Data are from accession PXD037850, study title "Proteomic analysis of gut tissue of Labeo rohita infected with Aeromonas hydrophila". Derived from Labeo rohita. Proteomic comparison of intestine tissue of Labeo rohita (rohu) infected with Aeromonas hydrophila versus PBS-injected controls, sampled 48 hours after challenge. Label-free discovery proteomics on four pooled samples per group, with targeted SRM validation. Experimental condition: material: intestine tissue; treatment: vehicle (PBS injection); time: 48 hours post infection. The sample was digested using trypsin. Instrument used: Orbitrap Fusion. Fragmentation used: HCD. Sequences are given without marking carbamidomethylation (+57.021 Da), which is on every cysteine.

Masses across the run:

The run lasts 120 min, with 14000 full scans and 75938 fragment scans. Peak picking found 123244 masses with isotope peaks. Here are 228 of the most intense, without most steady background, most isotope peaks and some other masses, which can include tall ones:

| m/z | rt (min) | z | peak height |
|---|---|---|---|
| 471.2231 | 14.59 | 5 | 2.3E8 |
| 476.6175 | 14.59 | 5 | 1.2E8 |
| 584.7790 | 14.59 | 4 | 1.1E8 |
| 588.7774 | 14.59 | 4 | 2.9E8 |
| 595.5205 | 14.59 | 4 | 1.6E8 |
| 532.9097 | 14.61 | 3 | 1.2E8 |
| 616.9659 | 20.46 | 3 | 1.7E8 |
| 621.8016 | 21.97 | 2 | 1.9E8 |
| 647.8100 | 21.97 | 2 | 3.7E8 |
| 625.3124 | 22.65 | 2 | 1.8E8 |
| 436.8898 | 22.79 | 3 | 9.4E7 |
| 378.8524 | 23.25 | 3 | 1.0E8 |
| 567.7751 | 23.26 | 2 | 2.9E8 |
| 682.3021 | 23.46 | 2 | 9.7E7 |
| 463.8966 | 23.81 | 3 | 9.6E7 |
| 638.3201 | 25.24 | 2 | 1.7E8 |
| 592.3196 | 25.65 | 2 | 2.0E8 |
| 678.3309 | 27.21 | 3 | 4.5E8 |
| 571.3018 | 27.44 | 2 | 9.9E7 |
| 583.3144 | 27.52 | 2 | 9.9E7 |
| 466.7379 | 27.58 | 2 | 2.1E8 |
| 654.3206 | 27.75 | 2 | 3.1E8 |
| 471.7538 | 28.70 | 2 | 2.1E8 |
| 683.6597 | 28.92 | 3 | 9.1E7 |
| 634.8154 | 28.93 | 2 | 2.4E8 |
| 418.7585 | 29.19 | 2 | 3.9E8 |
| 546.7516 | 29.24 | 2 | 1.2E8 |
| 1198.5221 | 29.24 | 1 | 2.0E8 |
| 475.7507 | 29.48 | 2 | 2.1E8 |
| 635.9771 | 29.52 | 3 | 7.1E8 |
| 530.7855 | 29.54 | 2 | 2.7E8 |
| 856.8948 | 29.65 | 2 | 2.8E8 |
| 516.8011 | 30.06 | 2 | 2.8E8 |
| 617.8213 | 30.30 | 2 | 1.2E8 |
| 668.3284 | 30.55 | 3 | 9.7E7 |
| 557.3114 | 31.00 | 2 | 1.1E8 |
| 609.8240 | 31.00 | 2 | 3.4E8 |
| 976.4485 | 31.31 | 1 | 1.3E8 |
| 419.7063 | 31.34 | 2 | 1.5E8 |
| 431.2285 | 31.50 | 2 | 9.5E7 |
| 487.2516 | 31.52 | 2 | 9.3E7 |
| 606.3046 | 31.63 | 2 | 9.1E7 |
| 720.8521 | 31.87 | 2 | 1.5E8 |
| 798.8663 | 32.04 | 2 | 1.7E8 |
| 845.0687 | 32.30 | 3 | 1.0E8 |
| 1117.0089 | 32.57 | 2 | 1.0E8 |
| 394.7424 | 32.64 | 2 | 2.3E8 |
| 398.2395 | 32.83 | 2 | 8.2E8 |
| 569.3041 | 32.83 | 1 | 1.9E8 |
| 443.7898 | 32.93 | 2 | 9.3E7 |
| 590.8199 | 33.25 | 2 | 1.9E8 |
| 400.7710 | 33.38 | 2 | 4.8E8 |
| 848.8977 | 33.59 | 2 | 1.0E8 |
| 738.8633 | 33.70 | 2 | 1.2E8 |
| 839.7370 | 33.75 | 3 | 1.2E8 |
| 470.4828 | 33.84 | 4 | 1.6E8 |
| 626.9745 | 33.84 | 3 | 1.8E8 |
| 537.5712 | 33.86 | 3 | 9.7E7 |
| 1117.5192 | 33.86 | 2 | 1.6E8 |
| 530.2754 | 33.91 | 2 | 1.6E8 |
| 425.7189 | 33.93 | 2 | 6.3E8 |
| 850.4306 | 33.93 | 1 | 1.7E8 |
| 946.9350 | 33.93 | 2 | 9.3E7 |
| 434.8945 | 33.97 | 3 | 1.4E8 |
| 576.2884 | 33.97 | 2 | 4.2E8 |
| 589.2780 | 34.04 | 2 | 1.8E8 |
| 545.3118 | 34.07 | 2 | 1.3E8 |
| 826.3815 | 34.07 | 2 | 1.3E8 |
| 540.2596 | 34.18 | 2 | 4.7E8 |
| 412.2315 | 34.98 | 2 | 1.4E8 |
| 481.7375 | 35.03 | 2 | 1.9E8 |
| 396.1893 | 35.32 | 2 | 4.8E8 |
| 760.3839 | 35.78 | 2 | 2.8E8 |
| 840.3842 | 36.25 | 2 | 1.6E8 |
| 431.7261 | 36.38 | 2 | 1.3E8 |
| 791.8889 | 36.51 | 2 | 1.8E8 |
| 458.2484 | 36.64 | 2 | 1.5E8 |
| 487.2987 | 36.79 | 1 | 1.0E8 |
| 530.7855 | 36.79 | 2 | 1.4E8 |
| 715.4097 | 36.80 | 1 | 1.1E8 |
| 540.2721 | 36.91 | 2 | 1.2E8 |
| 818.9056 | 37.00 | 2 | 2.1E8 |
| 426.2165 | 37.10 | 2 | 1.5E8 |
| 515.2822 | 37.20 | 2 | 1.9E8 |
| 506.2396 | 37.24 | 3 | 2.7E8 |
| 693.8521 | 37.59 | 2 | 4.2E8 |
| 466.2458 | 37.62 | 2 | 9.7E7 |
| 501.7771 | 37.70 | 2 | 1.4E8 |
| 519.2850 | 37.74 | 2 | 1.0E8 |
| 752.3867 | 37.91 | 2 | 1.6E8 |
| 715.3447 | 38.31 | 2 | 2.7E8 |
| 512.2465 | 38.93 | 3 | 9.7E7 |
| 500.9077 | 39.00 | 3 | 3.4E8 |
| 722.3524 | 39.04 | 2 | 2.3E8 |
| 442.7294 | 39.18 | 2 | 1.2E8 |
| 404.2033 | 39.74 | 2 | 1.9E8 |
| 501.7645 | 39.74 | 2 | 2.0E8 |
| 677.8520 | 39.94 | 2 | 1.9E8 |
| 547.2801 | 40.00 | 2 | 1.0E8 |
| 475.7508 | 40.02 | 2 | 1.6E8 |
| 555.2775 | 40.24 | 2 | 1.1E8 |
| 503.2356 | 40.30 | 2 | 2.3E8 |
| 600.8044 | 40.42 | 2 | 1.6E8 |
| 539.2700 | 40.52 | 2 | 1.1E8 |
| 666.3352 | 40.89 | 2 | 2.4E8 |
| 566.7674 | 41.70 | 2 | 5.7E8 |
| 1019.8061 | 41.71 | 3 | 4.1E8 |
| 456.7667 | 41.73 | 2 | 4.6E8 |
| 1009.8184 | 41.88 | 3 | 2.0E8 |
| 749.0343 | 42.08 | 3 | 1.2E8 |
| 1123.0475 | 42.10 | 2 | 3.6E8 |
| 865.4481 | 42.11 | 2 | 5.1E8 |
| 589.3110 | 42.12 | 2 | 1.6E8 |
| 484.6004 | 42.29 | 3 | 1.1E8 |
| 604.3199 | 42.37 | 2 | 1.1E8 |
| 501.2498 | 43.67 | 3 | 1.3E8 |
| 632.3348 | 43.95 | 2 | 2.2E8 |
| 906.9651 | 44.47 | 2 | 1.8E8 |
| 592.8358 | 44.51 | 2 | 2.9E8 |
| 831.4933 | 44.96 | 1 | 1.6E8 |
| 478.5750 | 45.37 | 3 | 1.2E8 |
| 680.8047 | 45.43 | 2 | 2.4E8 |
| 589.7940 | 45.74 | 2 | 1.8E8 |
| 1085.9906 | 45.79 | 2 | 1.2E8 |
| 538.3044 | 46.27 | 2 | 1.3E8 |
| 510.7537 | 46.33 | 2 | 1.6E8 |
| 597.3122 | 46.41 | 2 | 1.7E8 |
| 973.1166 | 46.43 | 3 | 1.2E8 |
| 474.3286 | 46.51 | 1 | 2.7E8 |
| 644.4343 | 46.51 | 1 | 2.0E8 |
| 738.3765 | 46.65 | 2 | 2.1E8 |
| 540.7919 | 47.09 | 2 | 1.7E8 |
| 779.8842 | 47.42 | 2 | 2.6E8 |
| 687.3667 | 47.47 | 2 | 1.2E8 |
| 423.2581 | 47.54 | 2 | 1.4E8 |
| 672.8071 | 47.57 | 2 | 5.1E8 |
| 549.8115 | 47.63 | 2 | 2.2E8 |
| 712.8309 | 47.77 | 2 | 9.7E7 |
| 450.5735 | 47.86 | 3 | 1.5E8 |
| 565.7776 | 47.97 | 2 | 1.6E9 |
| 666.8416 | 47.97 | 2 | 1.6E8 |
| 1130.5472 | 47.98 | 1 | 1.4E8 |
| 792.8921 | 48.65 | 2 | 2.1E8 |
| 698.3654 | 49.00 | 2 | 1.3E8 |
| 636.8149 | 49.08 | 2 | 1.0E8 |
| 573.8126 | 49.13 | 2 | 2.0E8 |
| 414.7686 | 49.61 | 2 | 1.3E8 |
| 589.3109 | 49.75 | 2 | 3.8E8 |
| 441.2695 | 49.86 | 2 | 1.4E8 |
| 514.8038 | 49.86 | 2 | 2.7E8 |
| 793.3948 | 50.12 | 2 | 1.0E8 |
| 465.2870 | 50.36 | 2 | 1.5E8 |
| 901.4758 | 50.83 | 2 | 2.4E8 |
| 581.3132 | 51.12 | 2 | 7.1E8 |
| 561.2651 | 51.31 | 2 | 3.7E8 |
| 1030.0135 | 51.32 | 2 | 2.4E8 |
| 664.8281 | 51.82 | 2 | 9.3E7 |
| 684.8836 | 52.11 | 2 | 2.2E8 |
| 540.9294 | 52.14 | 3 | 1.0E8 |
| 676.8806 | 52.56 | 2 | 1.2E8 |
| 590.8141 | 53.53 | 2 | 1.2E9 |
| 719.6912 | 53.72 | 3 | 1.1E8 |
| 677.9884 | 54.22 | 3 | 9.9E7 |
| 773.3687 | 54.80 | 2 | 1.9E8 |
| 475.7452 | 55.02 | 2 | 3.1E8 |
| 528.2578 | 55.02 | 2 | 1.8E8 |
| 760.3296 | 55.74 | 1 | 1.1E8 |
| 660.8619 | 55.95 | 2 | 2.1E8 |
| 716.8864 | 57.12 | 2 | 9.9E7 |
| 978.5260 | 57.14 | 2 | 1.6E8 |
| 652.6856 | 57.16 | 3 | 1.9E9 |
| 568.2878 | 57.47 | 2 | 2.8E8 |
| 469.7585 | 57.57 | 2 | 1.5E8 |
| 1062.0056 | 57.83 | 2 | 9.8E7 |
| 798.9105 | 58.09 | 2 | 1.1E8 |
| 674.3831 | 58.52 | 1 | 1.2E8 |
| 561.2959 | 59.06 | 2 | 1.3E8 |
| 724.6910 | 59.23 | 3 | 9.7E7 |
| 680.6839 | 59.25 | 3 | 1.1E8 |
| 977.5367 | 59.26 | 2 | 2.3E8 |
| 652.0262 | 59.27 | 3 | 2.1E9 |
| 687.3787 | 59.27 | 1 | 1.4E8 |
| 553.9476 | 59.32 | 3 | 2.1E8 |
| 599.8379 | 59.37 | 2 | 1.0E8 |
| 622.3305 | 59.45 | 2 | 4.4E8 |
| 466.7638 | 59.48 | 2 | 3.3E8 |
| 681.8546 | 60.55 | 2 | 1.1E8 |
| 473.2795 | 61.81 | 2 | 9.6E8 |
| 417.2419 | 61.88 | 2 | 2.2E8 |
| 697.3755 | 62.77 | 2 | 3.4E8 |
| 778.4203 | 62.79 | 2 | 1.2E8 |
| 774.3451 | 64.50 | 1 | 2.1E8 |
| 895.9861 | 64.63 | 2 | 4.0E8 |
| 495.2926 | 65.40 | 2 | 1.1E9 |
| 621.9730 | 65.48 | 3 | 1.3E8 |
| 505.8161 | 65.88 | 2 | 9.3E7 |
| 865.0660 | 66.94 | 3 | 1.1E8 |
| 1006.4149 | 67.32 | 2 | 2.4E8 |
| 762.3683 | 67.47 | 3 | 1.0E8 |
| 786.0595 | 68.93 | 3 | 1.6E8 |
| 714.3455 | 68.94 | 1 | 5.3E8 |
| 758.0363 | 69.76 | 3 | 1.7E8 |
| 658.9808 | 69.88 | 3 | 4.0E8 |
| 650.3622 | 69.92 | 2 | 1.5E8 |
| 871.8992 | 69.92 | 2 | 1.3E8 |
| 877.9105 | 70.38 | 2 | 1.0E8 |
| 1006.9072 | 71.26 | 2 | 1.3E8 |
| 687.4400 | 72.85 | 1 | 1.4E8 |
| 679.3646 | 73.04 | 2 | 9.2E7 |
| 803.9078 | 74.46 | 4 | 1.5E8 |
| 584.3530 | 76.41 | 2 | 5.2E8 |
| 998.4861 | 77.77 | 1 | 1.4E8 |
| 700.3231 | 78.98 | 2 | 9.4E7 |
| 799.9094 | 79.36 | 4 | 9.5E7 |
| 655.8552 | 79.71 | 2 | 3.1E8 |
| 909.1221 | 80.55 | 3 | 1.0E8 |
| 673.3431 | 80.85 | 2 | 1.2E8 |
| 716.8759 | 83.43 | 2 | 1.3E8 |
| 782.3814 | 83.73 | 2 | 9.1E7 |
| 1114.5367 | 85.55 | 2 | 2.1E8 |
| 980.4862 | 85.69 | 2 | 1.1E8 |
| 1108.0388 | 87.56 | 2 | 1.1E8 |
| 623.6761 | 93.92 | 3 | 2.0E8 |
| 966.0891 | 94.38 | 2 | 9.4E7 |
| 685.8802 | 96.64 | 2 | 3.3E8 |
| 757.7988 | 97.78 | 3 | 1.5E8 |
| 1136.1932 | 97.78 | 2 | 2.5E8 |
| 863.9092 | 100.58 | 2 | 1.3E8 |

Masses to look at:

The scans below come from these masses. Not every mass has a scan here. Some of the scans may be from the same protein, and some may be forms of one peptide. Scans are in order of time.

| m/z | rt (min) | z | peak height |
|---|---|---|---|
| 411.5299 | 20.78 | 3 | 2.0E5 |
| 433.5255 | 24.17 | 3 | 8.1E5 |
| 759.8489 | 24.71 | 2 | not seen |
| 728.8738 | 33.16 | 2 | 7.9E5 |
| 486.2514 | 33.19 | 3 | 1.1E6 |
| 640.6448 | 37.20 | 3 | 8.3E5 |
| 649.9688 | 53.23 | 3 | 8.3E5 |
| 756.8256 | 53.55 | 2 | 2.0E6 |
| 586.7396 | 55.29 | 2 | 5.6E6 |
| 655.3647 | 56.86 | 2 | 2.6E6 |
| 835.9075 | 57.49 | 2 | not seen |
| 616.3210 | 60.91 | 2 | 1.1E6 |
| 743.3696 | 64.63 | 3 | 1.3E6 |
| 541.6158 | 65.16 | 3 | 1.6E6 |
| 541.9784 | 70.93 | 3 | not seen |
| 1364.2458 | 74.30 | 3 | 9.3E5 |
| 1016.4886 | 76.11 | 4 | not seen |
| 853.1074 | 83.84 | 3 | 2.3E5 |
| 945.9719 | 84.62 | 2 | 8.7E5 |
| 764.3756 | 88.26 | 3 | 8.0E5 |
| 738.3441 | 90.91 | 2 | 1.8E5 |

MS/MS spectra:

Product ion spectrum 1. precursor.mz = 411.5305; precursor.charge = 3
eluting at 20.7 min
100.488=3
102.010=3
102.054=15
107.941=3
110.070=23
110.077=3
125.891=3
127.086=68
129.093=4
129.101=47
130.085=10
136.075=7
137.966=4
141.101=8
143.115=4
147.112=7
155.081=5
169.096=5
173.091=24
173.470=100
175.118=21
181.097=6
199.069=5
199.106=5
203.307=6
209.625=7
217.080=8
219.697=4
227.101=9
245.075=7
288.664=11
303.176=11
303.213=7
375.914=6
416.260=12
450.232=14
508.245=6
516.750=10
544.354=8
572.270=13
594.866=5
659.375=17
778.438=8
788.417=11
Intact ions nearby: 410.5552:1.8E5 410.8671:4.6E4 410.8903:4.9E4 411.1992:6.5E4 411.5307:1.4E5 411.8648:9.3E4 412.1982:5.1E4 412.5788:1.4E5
Hits:
1. AEDEEDKLQR, very strong
From: Tumor necrosis factor alpha-induced 2-like protein (ROHU_037109, A0A498M635)
Explained peaks: 102.05 is immonium E, 173.09 is a2, 175.12 is y1, 303.18 is y2, 416.26 is y3, 450.23 is y7-H2O^2, 516.75 is y8^2, 544.35 is y4, 572.27 is y9-H2O^2, 659.38 is y5, 788.42 is y6

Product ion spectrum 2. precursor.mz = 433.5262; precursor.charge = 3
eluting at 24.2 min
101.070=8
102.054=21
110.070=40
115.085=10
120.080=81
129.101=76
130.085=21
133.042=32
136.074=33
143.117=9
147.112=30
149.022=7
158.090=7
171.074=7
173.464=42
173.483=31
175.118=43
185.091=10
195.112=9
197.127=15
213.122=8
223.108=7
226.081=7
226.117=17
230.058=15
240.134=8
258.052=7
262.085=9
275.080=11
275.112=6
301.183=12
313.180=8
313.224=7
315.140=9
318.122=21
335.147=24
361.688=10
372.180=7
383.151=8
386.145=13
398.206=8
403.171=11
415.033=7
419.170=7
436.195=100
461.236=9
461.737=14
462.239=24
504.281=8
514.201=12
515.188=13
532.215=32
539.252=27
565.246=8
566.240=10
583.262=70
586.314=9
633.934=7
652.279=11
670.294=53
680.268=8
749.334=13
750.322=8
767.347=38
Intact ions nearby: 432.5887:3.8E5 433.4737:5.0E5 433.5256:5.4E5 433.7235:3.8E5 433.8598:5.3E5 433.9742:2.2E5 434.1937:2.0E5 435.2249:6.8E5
Hits:
1. CNKEPSFTCR, very strong
From: Plasminogen (H4Q32_015078, A0ABQ8LNH7)
Explained peaks: 102.05 is immonium E, 120.08 is immonium F, 133.04 is a1, 158.09 is y1-NH3, 175.12 is y1, 185.09 is int. PS, 258.05 is b2-NH3, 262.09 is int. TC, 275.08 is b2, 315.14 is b5^2, 318.12 is y2-NH3, 335.15 is y2, 386.15 is b3-NH3, 403.17 is b3, 419.17 is y3-NH3, 436.20 is y3, 514.20 is b4-H2O, 515.19 is b4-NH3, 532.22 is b4, 565.25 is y4-H2O, 566.24 is y4-NH3, 583.26 is y4, 652.28 is y5-H2O, 670.29 is y5, 749.33 is y6-H2O, 750.32 is y6-NH3, 767.35 is y6

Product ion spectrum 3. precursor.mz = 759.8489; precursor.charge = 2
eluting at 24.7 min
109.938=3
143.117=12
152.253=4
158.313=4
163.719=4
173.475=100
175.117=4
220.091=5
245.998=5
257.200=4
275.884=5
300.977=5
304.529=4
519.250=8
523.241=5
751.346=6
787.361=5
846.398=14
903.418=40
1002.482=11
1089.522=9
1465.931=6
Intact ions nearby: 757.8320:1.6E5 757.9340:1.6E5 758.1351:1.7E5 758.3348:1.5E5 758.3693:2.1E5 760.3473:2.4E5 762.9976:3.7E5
Hits:
1. GGGGGGSSVGGGNVTGEGR, strong
From: palmitoyl-protein hydrolase (ROHU_014876, A0A498NRZ8)
Explained peaks: 175.12 is y1, 519.25 is y5, 846.40 is y9, 903.42 is y10, 1002.48 is y11, 1089.52 is y12

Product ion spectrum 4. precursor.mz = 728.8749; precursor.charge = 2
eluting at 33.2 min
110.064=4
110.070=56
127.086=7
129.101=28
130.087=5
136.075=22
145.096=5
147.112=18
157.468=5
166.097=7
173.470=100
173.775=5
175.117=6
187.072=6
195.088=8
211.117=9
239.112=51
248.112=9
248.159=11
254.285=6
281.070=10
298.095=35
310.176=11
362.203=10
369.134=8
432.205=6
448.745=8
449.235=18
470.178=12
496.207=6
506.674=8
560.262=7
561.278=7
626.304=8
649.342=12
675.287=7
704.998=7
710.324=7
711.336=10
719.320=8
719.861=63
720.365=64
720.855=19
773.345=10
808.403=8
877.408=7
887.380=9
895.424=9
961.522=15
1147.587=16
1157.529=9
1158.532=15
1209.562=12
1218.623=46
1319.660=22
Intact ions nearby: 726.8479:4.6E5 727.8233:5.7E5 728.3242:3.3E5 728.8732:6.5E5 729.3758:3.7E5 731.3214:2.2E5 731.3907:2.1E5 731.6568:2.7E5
Hits:
1. HTAGELQASLSNTK, very strong
From: palmitoyl-protein hydrolase (ROHU_014876, A0A498NRZ8)
Explained peaks: 110.07 is immonium H, 129.10 is y1-H2O, 130.09 is y1-NH3, 147.11 is y1, 187.07 is int. GE, 211.12 is a2, 239.11 is b2, 248.16 is y2, 362.20 is y3, 432.21 is y4-NH3, 449.24 is y4, 496.21 is b5, 649.34 is y6, 719.86 is p-H2O^2, 720.37 is p-NH3^2, 808.40 is b8, 877.41 is b9-H2O, 895.42 is b9, 961.52 is y9, 1147.59 is y11, 1209.56 is b12, 1218.62 is y12, 1319.66 is y13

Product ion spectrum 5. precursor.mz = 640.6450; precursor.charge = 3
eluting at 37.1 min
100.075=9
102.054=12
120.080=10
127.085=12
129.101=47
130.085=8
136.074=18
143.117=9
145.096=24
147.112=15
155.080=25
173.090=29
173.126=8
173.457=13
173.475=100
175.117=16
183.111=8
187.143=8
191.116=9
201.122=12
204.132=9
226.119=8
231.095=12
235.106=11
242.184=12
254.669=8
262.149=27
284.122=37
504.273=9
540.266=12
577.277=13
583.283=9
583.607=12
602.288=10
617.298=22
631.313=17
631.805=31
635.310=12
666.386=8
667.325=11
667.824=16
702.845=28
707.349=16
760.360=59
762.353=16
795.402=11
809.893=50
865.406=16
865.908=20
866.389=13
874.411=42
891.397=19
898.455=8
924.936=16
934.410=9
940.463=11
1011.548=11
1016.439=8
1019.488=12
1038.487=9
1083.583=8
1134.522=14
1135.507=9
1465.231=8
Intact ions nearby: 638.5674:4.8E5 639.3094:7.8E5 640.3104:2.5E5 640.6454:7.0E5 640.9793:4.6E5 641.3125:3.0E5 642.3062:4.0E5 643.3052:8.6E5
Hits:
1. ATEVDAAKDKEEELESR, very strong
From: palmitoyl-protein hydrolase (ROHU_014876, A0A498NRZ8)
Explained peaks: 102.05 is immonium E, 145.10 is a2, 155.08 is b2-H2O, 173.09 is b2, 175.12 is y1, 231.10 is int. TE, 262.15 is y2, 284.12 is b3-H2O, 504.27 is y4, 540.27 is y14^3, 631.81 is y10^2, 667.33 is y11^2, 667.82 is y11^2 M+1, 702.85 is y12^2, 760.36 is y13^2, 762.35 is y6, 809.89 is y14^2, 865.41 is y15-H2O^2, 865.91 is y15-H2O^2 M+1, 874.41 is y15^2, 891.40 is y7, 924.94 is y16^2, 1019.49 is y8, 1134.52 is y9

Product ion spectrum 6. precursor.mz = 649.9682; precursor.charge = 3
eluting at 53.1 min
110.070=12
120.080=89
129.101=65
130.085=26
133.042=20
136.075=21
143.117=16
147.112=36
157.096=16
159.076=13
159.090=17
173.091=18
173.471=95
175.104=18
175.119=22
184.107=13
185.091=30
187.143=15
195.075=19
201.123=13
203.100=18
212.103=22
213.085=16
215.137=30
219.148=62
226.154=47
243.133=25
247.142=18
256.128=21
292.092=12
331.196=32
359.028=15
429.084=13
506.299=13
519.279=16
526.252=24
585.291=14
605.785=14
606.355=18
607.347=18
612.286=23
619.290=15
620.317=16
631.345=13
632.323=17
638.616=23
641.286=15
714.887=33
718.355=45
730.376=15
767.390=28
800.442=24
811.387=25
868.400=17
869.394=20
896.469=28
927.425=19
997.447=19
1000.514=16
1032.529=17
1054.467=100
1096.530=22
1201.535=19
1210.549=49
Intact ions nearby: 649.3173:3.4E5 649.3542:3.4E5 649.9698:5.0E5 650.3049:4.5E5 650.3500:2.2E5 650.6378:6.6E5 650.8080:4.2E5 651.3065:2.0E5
Hits:
1. NPDGEPKPWCFTTSPSK, very strong
From: Plasminogen (H4Q32_015078, A0ABQ8LNH7)
Explained peaks: 120.08 is immonium F, 129.10 is y1-H2O, 130.09 is y1-NH3, 133.04 is immonium C(cam), 147.11 is y1, 157.10 is y3-H2O^2, 159.09 is immonium W, 184.11 is a2, 195.08 is b2-NH3, 212.10 is b2, 331.20 is y3, 519.28 is y5, 605.79 is y10^2, 620.32 is y6, 718.36 is y12^2, 767.39 is y7, 811.39 is y14^2, 927.43 is y8, 1210.55 is y10
Another precursor seems to contribute: VFGENIDYSEK (2+), giving 247.14 is b2, 526.25 is y4, 868.40 is y7, 997.45 is y8, 1054.47 is y9, 1201.54 is y10

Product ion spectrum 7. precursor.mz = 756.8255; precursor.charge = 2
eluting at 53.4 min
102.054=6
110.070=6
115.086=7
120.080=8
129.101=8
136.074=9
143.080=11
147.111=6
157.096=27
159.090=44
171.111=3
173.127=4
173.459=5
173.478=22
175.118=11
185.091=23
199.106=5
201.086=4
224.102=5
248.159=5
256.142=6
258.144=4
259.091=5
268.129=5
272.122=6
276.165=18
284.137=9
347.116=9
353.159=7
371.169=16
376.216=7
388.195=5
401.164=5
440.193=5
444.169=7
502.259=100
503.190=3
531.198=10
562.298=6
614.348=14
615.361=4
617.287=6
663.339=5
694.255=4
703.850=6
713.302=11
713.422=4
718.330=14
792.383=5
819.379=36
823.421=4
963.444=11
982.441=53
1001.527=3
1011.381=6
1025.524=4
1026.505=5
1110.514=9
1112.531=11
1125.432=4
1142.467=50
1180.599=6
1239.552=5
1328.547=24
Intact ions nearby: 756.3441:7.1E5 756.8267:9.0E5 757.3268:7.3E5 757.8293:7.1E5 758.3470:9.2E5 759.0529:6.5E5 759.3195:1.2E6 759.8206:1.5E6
Hits:
1. SPWCYTTDPETR, very strong
From: Plasminogen (H4Q32_015078, A0ABQ8LNH7)
Explained peaks: 102.05 is immonium E, 136.07 is immonium Y, 157.10 is a2, 159.09 is immonium W, 175.12 is y1, 185.09 is b2, 256.14 is int. PW-CO, 276.17 is y2, 284.14 is int. PW, 347.12 is int. WC, 353.16 is b3-H2O, 371.17 is b3, 444.17 is int. PWC, 502.26 is y4, 531.20 is b4, 617.29 is y5, 694.26 is b5, 713.30 is y11^2, 718.33 is y6, 819.38 is y7, 982.44 is y8, 1011.38 is b8, 1142.47 is y9, 1328.55 is y10
Another precursor seems to contribute: AAEEFGNETWGATK (2+), giving 143.08 is b2, 147.11 is y1, 248.16 is y2, 272.12 is b3, 376.22 is y4, 401.16 is b4, 562.30 is y5, 663.34 is y6, 792.38 is y7, 963.44 is y9, 1110.51 is y10, 1239.55 is y11

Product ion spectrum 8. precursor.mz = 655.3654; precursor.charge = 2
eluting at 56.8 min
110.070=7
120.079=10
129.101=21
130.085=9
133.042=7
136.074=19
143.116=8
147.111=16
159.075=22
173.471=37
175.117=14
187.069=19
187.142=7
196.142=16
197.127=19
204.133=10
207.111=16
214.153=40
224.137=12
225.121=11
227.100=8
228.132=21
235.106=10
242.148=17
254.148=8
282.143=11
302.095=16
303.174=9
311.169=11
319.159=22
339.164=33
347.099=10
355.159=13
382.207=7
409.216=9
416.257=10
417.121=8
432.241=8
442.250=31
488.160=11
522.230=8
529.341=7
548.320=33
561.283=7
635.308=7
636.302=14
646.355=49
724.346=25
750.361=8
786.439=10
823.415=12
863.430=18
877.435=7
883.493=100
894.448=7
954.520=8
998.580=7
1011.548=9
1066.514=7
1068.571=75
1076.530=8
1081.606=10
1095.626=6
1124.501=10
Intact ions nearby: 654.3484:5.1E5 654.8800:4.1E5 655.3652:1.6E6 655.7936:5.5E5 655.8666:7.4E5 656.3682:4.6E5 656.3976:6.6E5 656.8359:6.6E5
Hits:
1. QLGGAPEQLLQR, very strong
From: palmitoyl-protein hydrolase (ROHU_014876, A0A498NRZ8)
Explained peaks: 175.12 is y1, 214.15 is a2, 224.14 is b2-H2O, 225.12 is b2-NH3, 227.10 is int. PE, 228.13 is int. LGG, 242.15 is b2, 282.14 is b3-NH3, 303.17 is y2, 339.16 is b4-NH3, 355.16 is int. PEQ, 409.22 is b5-H2O, 416.26 is y3, 442.25 is y7^2, 529.34 is y4, 635.31 is b7-H2O, 646.36 is p-H2O^2, 786.44 is y6, 877.44 is b9-NH3, 883.49 is y7, 954.52 is y8, 1011.55 is y9, 1068.57 is y10

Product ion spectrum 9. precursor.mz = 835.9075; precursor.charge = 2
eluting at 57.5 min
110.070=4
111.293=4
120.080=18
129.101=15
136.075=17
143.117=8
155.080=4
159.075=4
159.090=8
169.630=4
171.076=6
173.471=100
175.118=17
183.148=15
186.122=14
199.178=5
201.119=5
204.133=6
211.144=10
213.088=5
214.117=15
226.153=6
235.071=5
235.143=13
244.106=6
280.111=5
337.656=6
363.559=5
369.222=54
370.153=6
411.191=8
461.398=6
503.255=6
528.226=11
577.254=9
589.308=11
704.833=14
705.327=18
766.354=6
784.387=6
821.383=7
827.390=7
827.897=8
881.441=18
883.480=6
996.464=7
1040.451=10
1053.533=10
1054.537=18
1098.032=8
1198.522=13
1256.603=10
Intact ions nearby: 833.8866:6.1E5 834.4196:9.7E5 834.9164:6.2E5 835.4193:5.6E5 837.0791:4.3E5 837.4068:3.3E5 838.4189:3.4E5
Hits:
1. VYPLSDDPNVSDPPR, strong
From: Myoferlin isoform X2 (ROHU_023931, A0A498MQ20)
Explained peaks: 136.08 is immonium Y, 175.12 is y1, 235.14 is a2, 369.22 is y3, 528.23 is int. PLSDD, 704.83 is y13^2, 784.39 is y7, 827.39 is p-NH3^2, 827.90 is p-NH3^2 M+1, 881.44 is y8, 996.46 is y9, 1198.52 is y11

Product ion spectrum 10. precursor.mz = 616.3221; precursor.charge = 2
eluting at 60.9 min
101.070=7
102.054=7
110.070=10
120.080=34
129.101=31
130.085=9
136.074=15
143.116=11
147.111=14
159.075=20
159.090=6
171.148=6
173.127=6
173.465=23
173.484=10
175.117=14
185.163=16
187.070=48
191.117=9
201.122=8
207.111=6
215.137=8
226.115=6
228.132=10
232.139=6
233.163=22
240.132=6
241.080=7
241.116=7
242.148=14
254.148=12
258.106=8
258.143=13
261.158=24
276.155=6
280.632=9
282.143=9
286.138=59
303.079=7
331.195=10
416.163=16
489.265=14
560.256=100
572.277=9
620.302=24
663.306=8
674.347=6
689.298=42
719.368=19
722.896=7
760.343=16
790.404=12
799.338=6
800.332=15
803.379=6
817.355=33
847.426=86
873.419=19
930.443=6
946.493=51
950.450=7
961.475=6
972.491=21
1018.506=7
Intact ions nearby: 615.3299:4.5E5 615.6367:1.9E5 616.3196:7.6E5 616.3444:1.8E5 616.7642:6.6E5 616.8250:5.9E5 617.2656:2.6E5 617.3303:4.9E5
Hits:
1. DAVVGAVMGGVEK, very strong
From: palmitoyl-protein hydrolase (ROHU_014876, A0A498NRZ8)
Explained peaks: 102.05 is immonium E, 129.10 is y1-H2O, 130.09 is y1-NH3, 147.11 is y1, 159.08 is a2, 187.07 is b2, 228.13 is int. VGA, 258.14 is a3, 276.16 is y2, 286.14 is b3, 489.27 is y5, 620.30 is y6, 719.37 is y7, 790.40 is y8, 847.43 is y9, 946.49 is y10

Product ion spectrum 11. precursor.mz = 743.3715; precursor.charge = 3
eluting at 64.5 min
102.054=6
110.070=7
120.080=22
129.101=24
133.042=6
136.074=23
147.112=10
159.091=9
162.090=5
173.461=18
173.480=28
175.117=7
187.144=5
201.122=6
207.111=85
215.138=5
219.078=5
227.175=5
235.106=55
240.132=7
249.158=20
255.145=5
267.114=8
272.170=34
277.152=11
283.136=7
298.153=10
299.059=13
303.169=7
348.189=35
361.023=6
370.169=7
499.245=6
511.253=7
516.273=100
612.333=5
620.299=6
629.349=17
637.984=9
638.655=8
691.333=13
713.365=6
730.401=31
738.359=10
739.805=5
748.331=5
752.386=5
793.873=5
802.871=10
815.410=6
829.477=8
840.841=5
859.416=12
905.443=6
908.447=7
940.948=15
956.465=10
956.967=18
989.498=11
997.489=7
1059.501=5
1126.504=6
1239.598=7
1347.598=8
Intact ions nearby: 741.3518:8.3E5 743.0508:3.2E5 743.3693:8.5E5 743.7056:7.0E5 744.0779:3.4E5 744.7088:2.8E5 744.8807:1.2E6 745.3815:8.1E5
Hits:
1. SFLYIEKDQDCVTLPANSK, very strong
From: Plasminogen (H4Q32_015078, A0ABQ8LNH7)
Explained peaks: 102.05 is immonium E, 120.08 is immonium F, 129.10 is y1-H2O, 133.04 is immonium C(cam), 136.07 is immonium Y, 147.11 is y1, 187.14 is int. TL-CO, 201.12 is int. VT, 207.11 is a2, 215.14 is int. TL, 235.11 is b2, 249.16 is int. LY-CO, 277.15 is int. LY, 283.14 is int. PAN, 348.19 is b3, 370.17 is int. PANS, 499.25 is y5-NH3, 511.25 is b4, 516.27 is y5, 612.33 is y6-NH3, 620.30 is b10^2, 629.35 is y6, 713.37 is y7-NH3, 730.40 is y7, 738.36 is y13^2, 793.87 is y14-H2O^2, 802.87 is y14^2, 829.48 is y8, 859.42 is y15^2, 905.44 is b15^2, 940.95 is b16^2, 989.50 is y9, 997.49 is y17^2, 1239.60 is b10, 1347.60 is y12

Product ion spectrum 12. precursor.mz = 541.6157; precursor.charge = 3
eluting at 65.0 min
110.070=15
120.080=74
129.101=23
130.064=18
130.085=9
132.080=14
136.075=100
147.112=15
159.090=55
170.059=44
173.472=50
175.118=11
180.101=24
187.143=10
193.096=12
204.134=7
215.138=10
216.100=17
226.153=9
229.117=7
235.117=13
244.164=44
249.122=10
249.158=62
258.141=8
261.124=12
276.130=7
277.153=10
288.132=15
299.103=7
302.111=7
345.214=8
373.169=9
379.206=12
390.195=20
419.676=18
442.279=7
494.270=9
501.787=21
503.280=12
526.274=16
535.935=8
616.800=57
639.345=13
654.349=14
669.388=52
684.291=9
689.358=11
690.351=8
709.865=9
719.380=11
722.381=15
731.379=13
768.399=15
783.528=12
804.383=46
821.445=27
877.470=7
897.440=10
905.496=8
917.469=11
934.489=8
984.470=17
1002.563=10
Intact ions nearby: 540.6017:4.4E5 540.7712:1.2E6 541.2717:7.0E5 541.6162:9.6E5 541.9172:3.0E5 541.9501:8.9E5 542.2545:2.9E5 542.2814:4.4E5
Hits:
1. WEGTFPHVPNITPK, strong
From: Plasminogen (H4Q32_015078, A0ABQ8LNH7)
Explained peaks: 110.07 is immonium H, 120.08 is immonium F, 129.10 is y1-H2O, 130.09 is y1-NH3, 147.11 is y1, 159.09 is immonium W, 226.15 is y2-H2O, 244.16 is y2, 288.13 is a2, 345.21 is y3, 501.79 is y9^2, 535.94 is p-NH3^3, 654.35 is y12^2, 669.39 is y6, 709.87 is y13-H2O^2, 1002.56 is y9

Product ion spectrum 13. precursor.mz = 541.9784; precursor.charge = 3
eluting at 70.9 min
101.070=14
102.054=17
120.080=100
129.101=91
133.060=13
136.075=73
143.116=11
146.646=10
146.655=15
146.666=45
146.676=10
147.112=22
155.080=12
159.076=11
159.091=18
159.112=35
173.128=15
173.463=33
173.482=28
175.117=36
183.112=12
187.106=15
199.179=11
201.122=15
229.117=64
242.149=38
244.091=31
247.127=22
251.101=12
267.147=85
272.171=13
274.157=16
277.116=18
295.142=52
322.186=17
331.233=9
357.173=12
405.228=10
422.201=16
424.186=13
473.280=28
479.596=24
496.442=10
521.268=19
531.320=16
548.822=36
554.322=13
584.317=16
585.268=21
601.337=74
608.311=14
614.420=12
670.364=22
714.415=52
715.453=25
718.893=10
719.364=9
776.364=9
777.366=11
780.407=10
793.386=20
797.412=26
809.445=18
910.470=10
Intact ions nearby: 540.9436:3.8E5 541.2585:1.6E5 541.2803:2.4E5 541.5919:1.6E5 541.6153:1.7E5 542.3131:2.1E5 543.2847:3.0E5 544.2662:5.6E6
Hits:
1. DQLKPSQILQNLAR, strong
From: Myoferlin isoform X2 (ROHU_023931, A0A498MQ20)
Explained peaks: 101.07 is immonium Q, 175.12 is y1, 244.09 is b2, 357.17 is b3, 473.28 is y4, 601.34 is y5, 714.42 is y6, 797.41 is b7

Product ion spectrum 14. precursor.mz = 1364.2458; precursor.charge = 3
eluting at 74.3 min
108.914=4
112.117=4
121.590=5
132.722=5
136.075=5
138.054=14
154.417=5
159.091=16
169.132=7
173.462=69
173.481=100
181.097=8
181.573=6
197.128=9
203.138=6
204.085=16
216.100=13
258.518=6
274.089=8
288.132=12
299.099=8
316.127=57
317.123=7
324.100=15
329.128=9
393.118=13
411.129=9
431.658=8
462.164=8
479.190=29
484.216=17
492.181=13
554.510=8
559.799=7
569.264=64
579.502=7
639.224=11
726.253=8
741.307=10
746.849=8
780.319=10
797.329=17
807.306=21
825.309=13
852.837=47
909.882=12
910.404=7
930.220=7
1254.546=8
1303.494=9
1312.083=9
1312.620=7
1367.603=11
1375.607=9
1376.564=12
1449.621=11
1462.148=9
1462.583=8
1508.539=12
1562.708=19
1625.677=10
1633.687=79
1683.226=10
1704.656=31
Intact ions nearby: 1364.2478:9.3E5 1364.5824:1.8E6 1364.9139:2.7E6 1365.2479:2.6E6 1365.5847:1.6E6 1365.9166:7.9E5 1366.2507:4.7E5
Hits:
1. WEYCSVPSCGDQPRPEEPVIPVGEECYEGDGSSYR, strong
From: Plasminogen (H4Q32_015078, A0ABQ8LNH7)
Explained peaks: 136.08 is immonium Y, 159.09 is immonium W, 169.13 is int. VP-CO, 197.13 is int. VP, 288.13 is a2, 316.13 is b2, 324.10 is int. YC, 393.12 is int. YCS-H2O, 411.13 is int. YCS, 479.19 is b3, 569.26 is y5, 639.22 is b4, 726.25 is b5, 741.31 is y7, 807.31 is b6-H2O, 825.31 is b6, 852.84 is y15^2, 1254.55 is y22-NH3^2, 1312.08 is b23-NH3^2, 1375.61 is y24^2, 1449.62 is b25^2, 1508.54 is y13, 1633.69 is y29^2, 1683.23 is y30^2, 1704.66 is y15

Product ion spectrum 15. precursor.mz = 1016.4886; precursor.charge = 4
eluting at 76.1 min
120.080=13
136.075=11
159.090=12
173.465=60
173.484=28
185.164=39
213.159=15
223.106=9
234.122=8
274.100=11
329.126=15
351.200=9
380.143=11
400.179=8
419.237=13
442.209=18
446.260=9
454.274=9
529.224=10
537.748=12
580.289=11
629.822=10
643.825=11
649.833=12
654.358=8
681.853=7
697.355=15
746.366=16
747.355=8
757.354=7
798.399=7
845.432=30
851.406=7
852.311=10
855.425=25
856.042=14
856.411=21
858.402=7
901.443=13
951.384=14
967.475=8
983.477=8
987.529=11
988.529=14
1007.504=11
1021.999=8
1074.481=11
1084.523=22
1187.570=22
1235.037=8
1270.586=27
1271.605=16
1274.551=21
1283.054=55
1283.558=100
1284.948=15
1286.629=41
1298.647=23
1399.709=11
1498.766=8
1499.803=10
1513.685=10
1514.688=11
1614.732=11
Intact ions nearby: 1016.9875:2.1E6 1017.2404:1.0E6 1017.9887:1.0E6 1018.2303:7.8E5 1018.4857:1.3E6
Hits:
1. VLPACLPEKDYIVPSNTECYVTGWGETQGTGGEGHLK, strong
From: Plasminogen (H4Q32_015078, A0ABQ8LNH7)
Explained peaks: 136.08 is immonium Y, 159.09 is immonium W, 185.16 is a2, 213.16 is b2, 329.13 is int. PAC, 400.18 is int. PSNT, 442.21 is int. LPAC, 454.27 is y4, 643.83 is b11^2, 654.36 is b6, 697.36 is y7, 746.37 is int. PEKDYI, 757.35 is y15^2, 798.40 is y8, 855.43 is y9, 983.48 is y10, 1084.52 is y11, 1270.59 is y13, 1274.55 is y24-NH3^2, 1283.05 is y24^2, 1283.56 is y24^2 M+1, 1286.63 is b11, 1399.71 is b12, 1498.77 is b13, 1513.69 is y15, 1514.69 is y15 M+1, 1614.73 is y16

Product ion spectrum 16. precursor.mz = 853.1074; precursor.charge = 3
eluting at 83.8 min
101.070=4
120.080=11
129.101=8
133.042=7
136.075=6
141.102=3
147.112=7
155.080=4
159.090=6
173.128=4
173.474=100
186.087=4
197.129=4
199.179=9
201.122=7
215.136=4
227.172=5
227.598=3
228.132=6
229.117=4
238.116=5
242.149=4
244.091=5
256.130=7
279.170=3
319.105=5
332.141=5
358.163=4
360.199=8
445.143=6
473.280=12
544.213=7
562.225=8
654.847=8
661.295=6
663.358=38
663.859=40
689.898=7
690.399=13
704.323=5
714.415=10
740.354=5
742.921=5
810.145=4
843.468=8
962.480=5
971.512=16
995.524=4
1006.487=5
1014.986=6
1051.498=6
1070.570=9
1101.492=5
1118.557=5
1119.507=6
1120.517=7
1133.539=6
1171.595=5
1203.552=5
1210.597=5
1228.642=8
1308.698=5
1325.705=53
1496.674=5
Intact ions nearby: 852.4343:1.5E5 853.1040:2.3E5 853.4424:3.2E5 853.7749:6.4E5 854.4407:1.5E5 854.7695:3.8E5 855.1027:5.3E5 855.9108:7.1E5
Hits:
1. SACSGVVSSVQGLPGTVQEQLLNAR, strong
From: palmitoyl-protein hydrolase (ROHU_014876, A0A498NRZ8)
Explained peaks: 101.07 is immonium Q, 133.04 is immonium C(cam), 238.12 is int. PGT-H2O, 256.13 is int. PGT, 319.11 is b3, 360.20 is y3, 445.14 is b5-H2O, 473.28 is y4, 544.21 is b6-H2O, 562.23 is b6, 654.85 is y12-NH3^2, 661.30 is b7, 663.36 is y12^2, 663.86 is y12^2 M+1, 714.42 is y6, 843.47 is y7, 971.51 is y8, 1070.57 is y9, 1101.49 is b12-H2O, 1119.51 is b12, 1120.52 is b12 M+1, 1228.64 is y11, 1308.70 is y12-NH3, 1325.71 is y12

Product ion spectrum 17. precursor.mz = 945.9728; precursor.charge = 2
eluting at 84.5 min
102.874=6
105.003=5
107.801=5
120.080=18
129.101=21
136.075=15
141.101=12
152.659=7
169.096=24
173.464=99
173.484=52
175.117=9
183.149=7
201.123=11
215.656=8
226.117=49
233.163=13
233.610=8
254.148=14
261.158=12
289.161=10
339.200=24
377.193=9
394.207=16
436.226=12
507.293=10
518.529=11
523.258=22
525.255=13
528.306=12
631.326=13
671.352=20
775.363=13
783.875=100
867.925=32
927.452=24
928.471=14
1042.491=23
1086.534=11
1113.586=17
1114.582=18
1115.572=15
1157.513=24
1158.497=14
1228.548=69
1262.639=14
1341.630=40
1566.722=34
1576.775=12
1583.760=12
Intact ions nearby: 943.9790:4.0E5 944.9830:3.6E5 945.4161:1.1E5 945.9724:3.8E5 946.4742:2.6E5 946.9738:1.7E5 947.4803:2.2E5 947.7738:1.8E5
Hits:
1. GVPAPQIADDGSFLSFGGR, very strong
From: Myoferlin isoform X2 (ROHU_023931, A0A498MQ20)
Explained peaks: 120.08 is immonium F, 129.10 is a2, 141.10 is int. PA-CO, 169.10 is int. PA, 175.12 is y1, 201.12 is int. LS, 226.12 is int. PQ, 233.16 is int. FL-CO, 254.15 is b3, 261.16 is int. FL, 289.16 is y3, 339.20 is int. PQI, 394.21 is int. PAPQ, 436.23 is y4, 523.26 is y5, 775.36 is y15-NH3^2, 783.88 is y15^2, 867.93 is y17^2, 1042.49 is y10, 1157.51 is y11, 1228.55 is y12, 1341.63 is y13

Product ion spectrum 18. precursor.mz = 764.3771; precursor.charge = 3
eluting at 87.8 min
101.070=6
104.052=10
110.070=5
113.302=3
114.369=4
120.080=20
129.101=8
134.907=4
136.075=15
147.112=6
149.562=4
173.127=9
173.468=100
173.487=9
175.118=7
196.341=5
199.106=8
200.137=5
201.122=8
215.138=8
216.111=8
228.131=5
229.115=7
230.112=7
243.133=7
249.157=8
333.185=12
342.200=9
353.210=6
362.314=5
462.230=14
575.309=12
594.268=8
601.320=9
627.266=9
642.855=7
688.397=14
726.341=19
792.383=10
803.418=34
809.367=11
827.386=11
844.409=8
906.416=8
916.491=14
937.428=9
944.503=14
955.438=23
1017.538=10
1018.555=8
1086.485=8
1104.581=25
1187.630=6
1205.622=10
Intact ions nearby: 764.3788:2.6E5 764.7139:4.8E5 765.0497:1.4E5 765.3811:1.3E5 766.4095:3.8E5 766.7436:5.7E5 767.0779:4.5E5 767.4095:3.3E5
Hits:
1. DTTHTAVTQMTSTLDLLESAR, very strong
From: palmitoyl-protein hydrolase (ROHU_014876, A0A498NRZ8)
Explained peaks: 101.07 is immonium Q, 104.05 is immonium M, 110.07 is immonium H, 173.13 is int. VT-CO, 175.12 is y1, 201.12 is int. VT, 215.14 is int. TL, 229.12 is int. LD, 230.11 is int. TQ, 243.13 is int. LE, 333.19 is y3, 342.20 is int. LDL, 462.23 is y4, 575.31 is y5, 594.27 is b11^2, 627.27 is b6, 688.40 is y6, 726.34 is b7, 803.42 is y7, 809.37 is b8-H2O, 827.39 is b8, 916.49 is y8, 937.43 is b9-H2O, 955.44 is b9, 1017.54 is y9, 1086.49 is b10, 1104.58 is y10, 1187.63 is y11-H2O, 1205.62 is y11

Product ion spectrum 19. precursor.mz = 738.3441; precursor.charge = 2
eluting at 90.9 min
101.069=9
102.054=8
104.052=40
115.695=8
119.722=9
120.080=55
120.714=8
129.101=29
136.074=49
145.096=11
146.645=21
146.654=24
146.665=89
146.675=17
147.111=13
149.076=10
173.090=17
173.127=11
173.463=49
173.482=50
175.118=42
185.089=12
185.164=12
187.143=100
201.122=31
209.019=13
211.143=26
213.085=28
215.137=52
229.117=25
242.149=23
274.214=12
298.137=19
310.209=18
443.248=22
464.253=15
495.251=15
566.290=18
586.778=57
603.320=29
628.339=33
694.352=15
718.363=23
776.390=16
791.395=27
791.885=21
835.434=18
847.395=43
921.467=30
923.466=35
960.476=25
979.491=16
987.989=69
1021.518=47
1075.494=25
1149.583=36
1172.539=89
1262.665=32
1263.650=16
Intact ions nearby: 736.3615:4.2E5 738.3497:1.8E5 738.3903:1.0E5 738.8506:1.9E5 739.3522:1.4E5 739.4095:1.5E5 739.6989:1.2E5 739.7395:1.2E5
Hits:
1. ATMPDIEDWLER, very strong
From: Myoferlin isoform X2 (ROHU_023931, A0A498MQ20)
Explained peaks: 102.05 is immonium E, 104.05 is immonium M, 145.10 is a2, 173.09 is b2, 175.12 is y1, 586.78 is y9^2, 603.32 is y4, 718.36 is y5, 847.40 is y6, 960.48 is y7, 1075.49 is y8, 1172.54 is b10
Another precursor seems to contribute: TILDLVQQAANYK (2+), giving 147.11 is y1, 215.14 is b2, 443.25 is b4, 495.25 is y4, 566.29 is y5, 694.35 is y6, 921.47 is y8, 1149.58 is y10, 1262.67 is y11

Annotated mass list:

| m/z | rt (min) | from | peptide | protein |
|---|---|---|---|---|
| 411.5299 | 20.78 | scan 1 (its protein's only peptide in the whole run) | AEDEEDKLQR | Tumor necrosis factor alpha-induced 2-like protein (A0A498M635) (rests on one peptide) |
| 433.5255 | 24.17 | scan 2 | CNKEPSFTCR | Plasminogen (A0ABQ8LNH7) |
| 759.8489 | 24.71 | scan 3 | GGGGGGSSVGGGNVTGEGR | palmitoyl-protein hydrolase (A0A498NRZ8) |
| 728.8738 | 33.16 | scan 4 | HTAGELQASLSNTK | palmitoyl-protein hydrolase (A0A498NRZ8) |
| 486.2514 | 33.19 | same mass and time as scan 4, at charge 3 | HTAGELQASLSNTK | palmitoyl-protein hydrolase (A0A498NRZ8) |
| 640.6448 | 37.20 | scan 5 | ATEVDAAKDKEEELESR | palmitoyl-protein hydrolase (A0A498NRZ8) |
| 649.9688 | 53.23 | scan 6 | NPDGEPKPWCFTTSPSK | Plasminogen (A0ABQ8LNH7) |
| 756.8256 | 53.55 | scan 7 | SPWCYTTDPETR | Plasminogen (A0ABQ8LNH7) |
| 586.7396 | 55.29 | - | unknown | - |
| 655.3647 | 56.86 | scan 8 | QLGGAPEQLLQR | palmitoyl-protein hydrolase (A0A498NRZ8) |
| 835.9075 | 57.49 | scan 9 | VYPLSDDPNVSDPPR | Myoferlin isoform X2 (A0A498MQ20) |
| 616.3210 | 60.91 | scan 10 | DAVVGAVMGGVEK | palmitoyl-protein hydrolase (A0A498NRZ8) |
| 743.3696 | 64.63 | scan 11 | SFLYIEKDQDCVTLPANSK | Plasminogen (A0ABQ8LNH7) |
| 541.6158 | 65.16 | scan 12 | WEGTFPHVPNITPK | Plasminogen (A0ABQ8LNH7) |
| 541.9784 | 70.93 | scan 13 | DQLKPSQILQNLAR | Myoferlin isoform X2 (A0A498MQ20) |
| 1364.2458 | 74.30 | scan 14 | WEYCSVPSCGDQPRPEEPVIPVGEECYEGDGSSYR | Plasminogen (A0ABQ8LNH7) |
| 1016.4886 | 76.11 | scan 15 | VLPACLPEKDYIVPSNTECYVTGWGETQGTGGEGHLK | Plasminogen (A0ABQ8LNH7) |
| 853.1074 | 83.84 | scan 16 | SACSGVVSSVQGLPGTVQEQLLNAR | palmitoyl-protein hydrolase (A0A498NRZ8) |
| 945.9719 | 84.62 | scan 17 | GVPAPQIADDGSFLSFGGR | Myoferlin isoform X2 (A0A498MQ20) |
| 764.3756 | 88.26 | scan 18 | DTTHTAVTQMTSTLDLLESAR | palmitoyl-protein hydrolase (A0A498NRZ8) |
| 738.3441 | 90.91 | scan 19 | ATMPDIEDWLER | Myoferlin isoform X2 (A0A498MQ20) |

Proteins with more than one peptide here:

- Scans 2, 6, 7, 11, 12, 14 and 15: 7 peptides of Plasminogen (H4Q32_015078, A0ABQ8LNH7). These scans cover residues 60-88, 134-147, 243-259, 339-385 and 631-667 of its 760 residues.
- Scans 3, 4, 5, 8, 10, 16 and 18: 7 peptides of palmitoyl-protein hydrolase (ROHU_014876, A0A498NRZ8). These scans cover residues 133-145, 242-262, 271-282, 298-314, 328-366 and 665-683 of its 928 residues.
- Scans 9, 13, 17 and 19: 4 peptides of Myoferlin isoform X2 (ROHU_023931, A0A498MQ20). These scans cover residues 1565-1576, 2282-2296, 2425-2438 and 2441-2459 of its 2575 residues.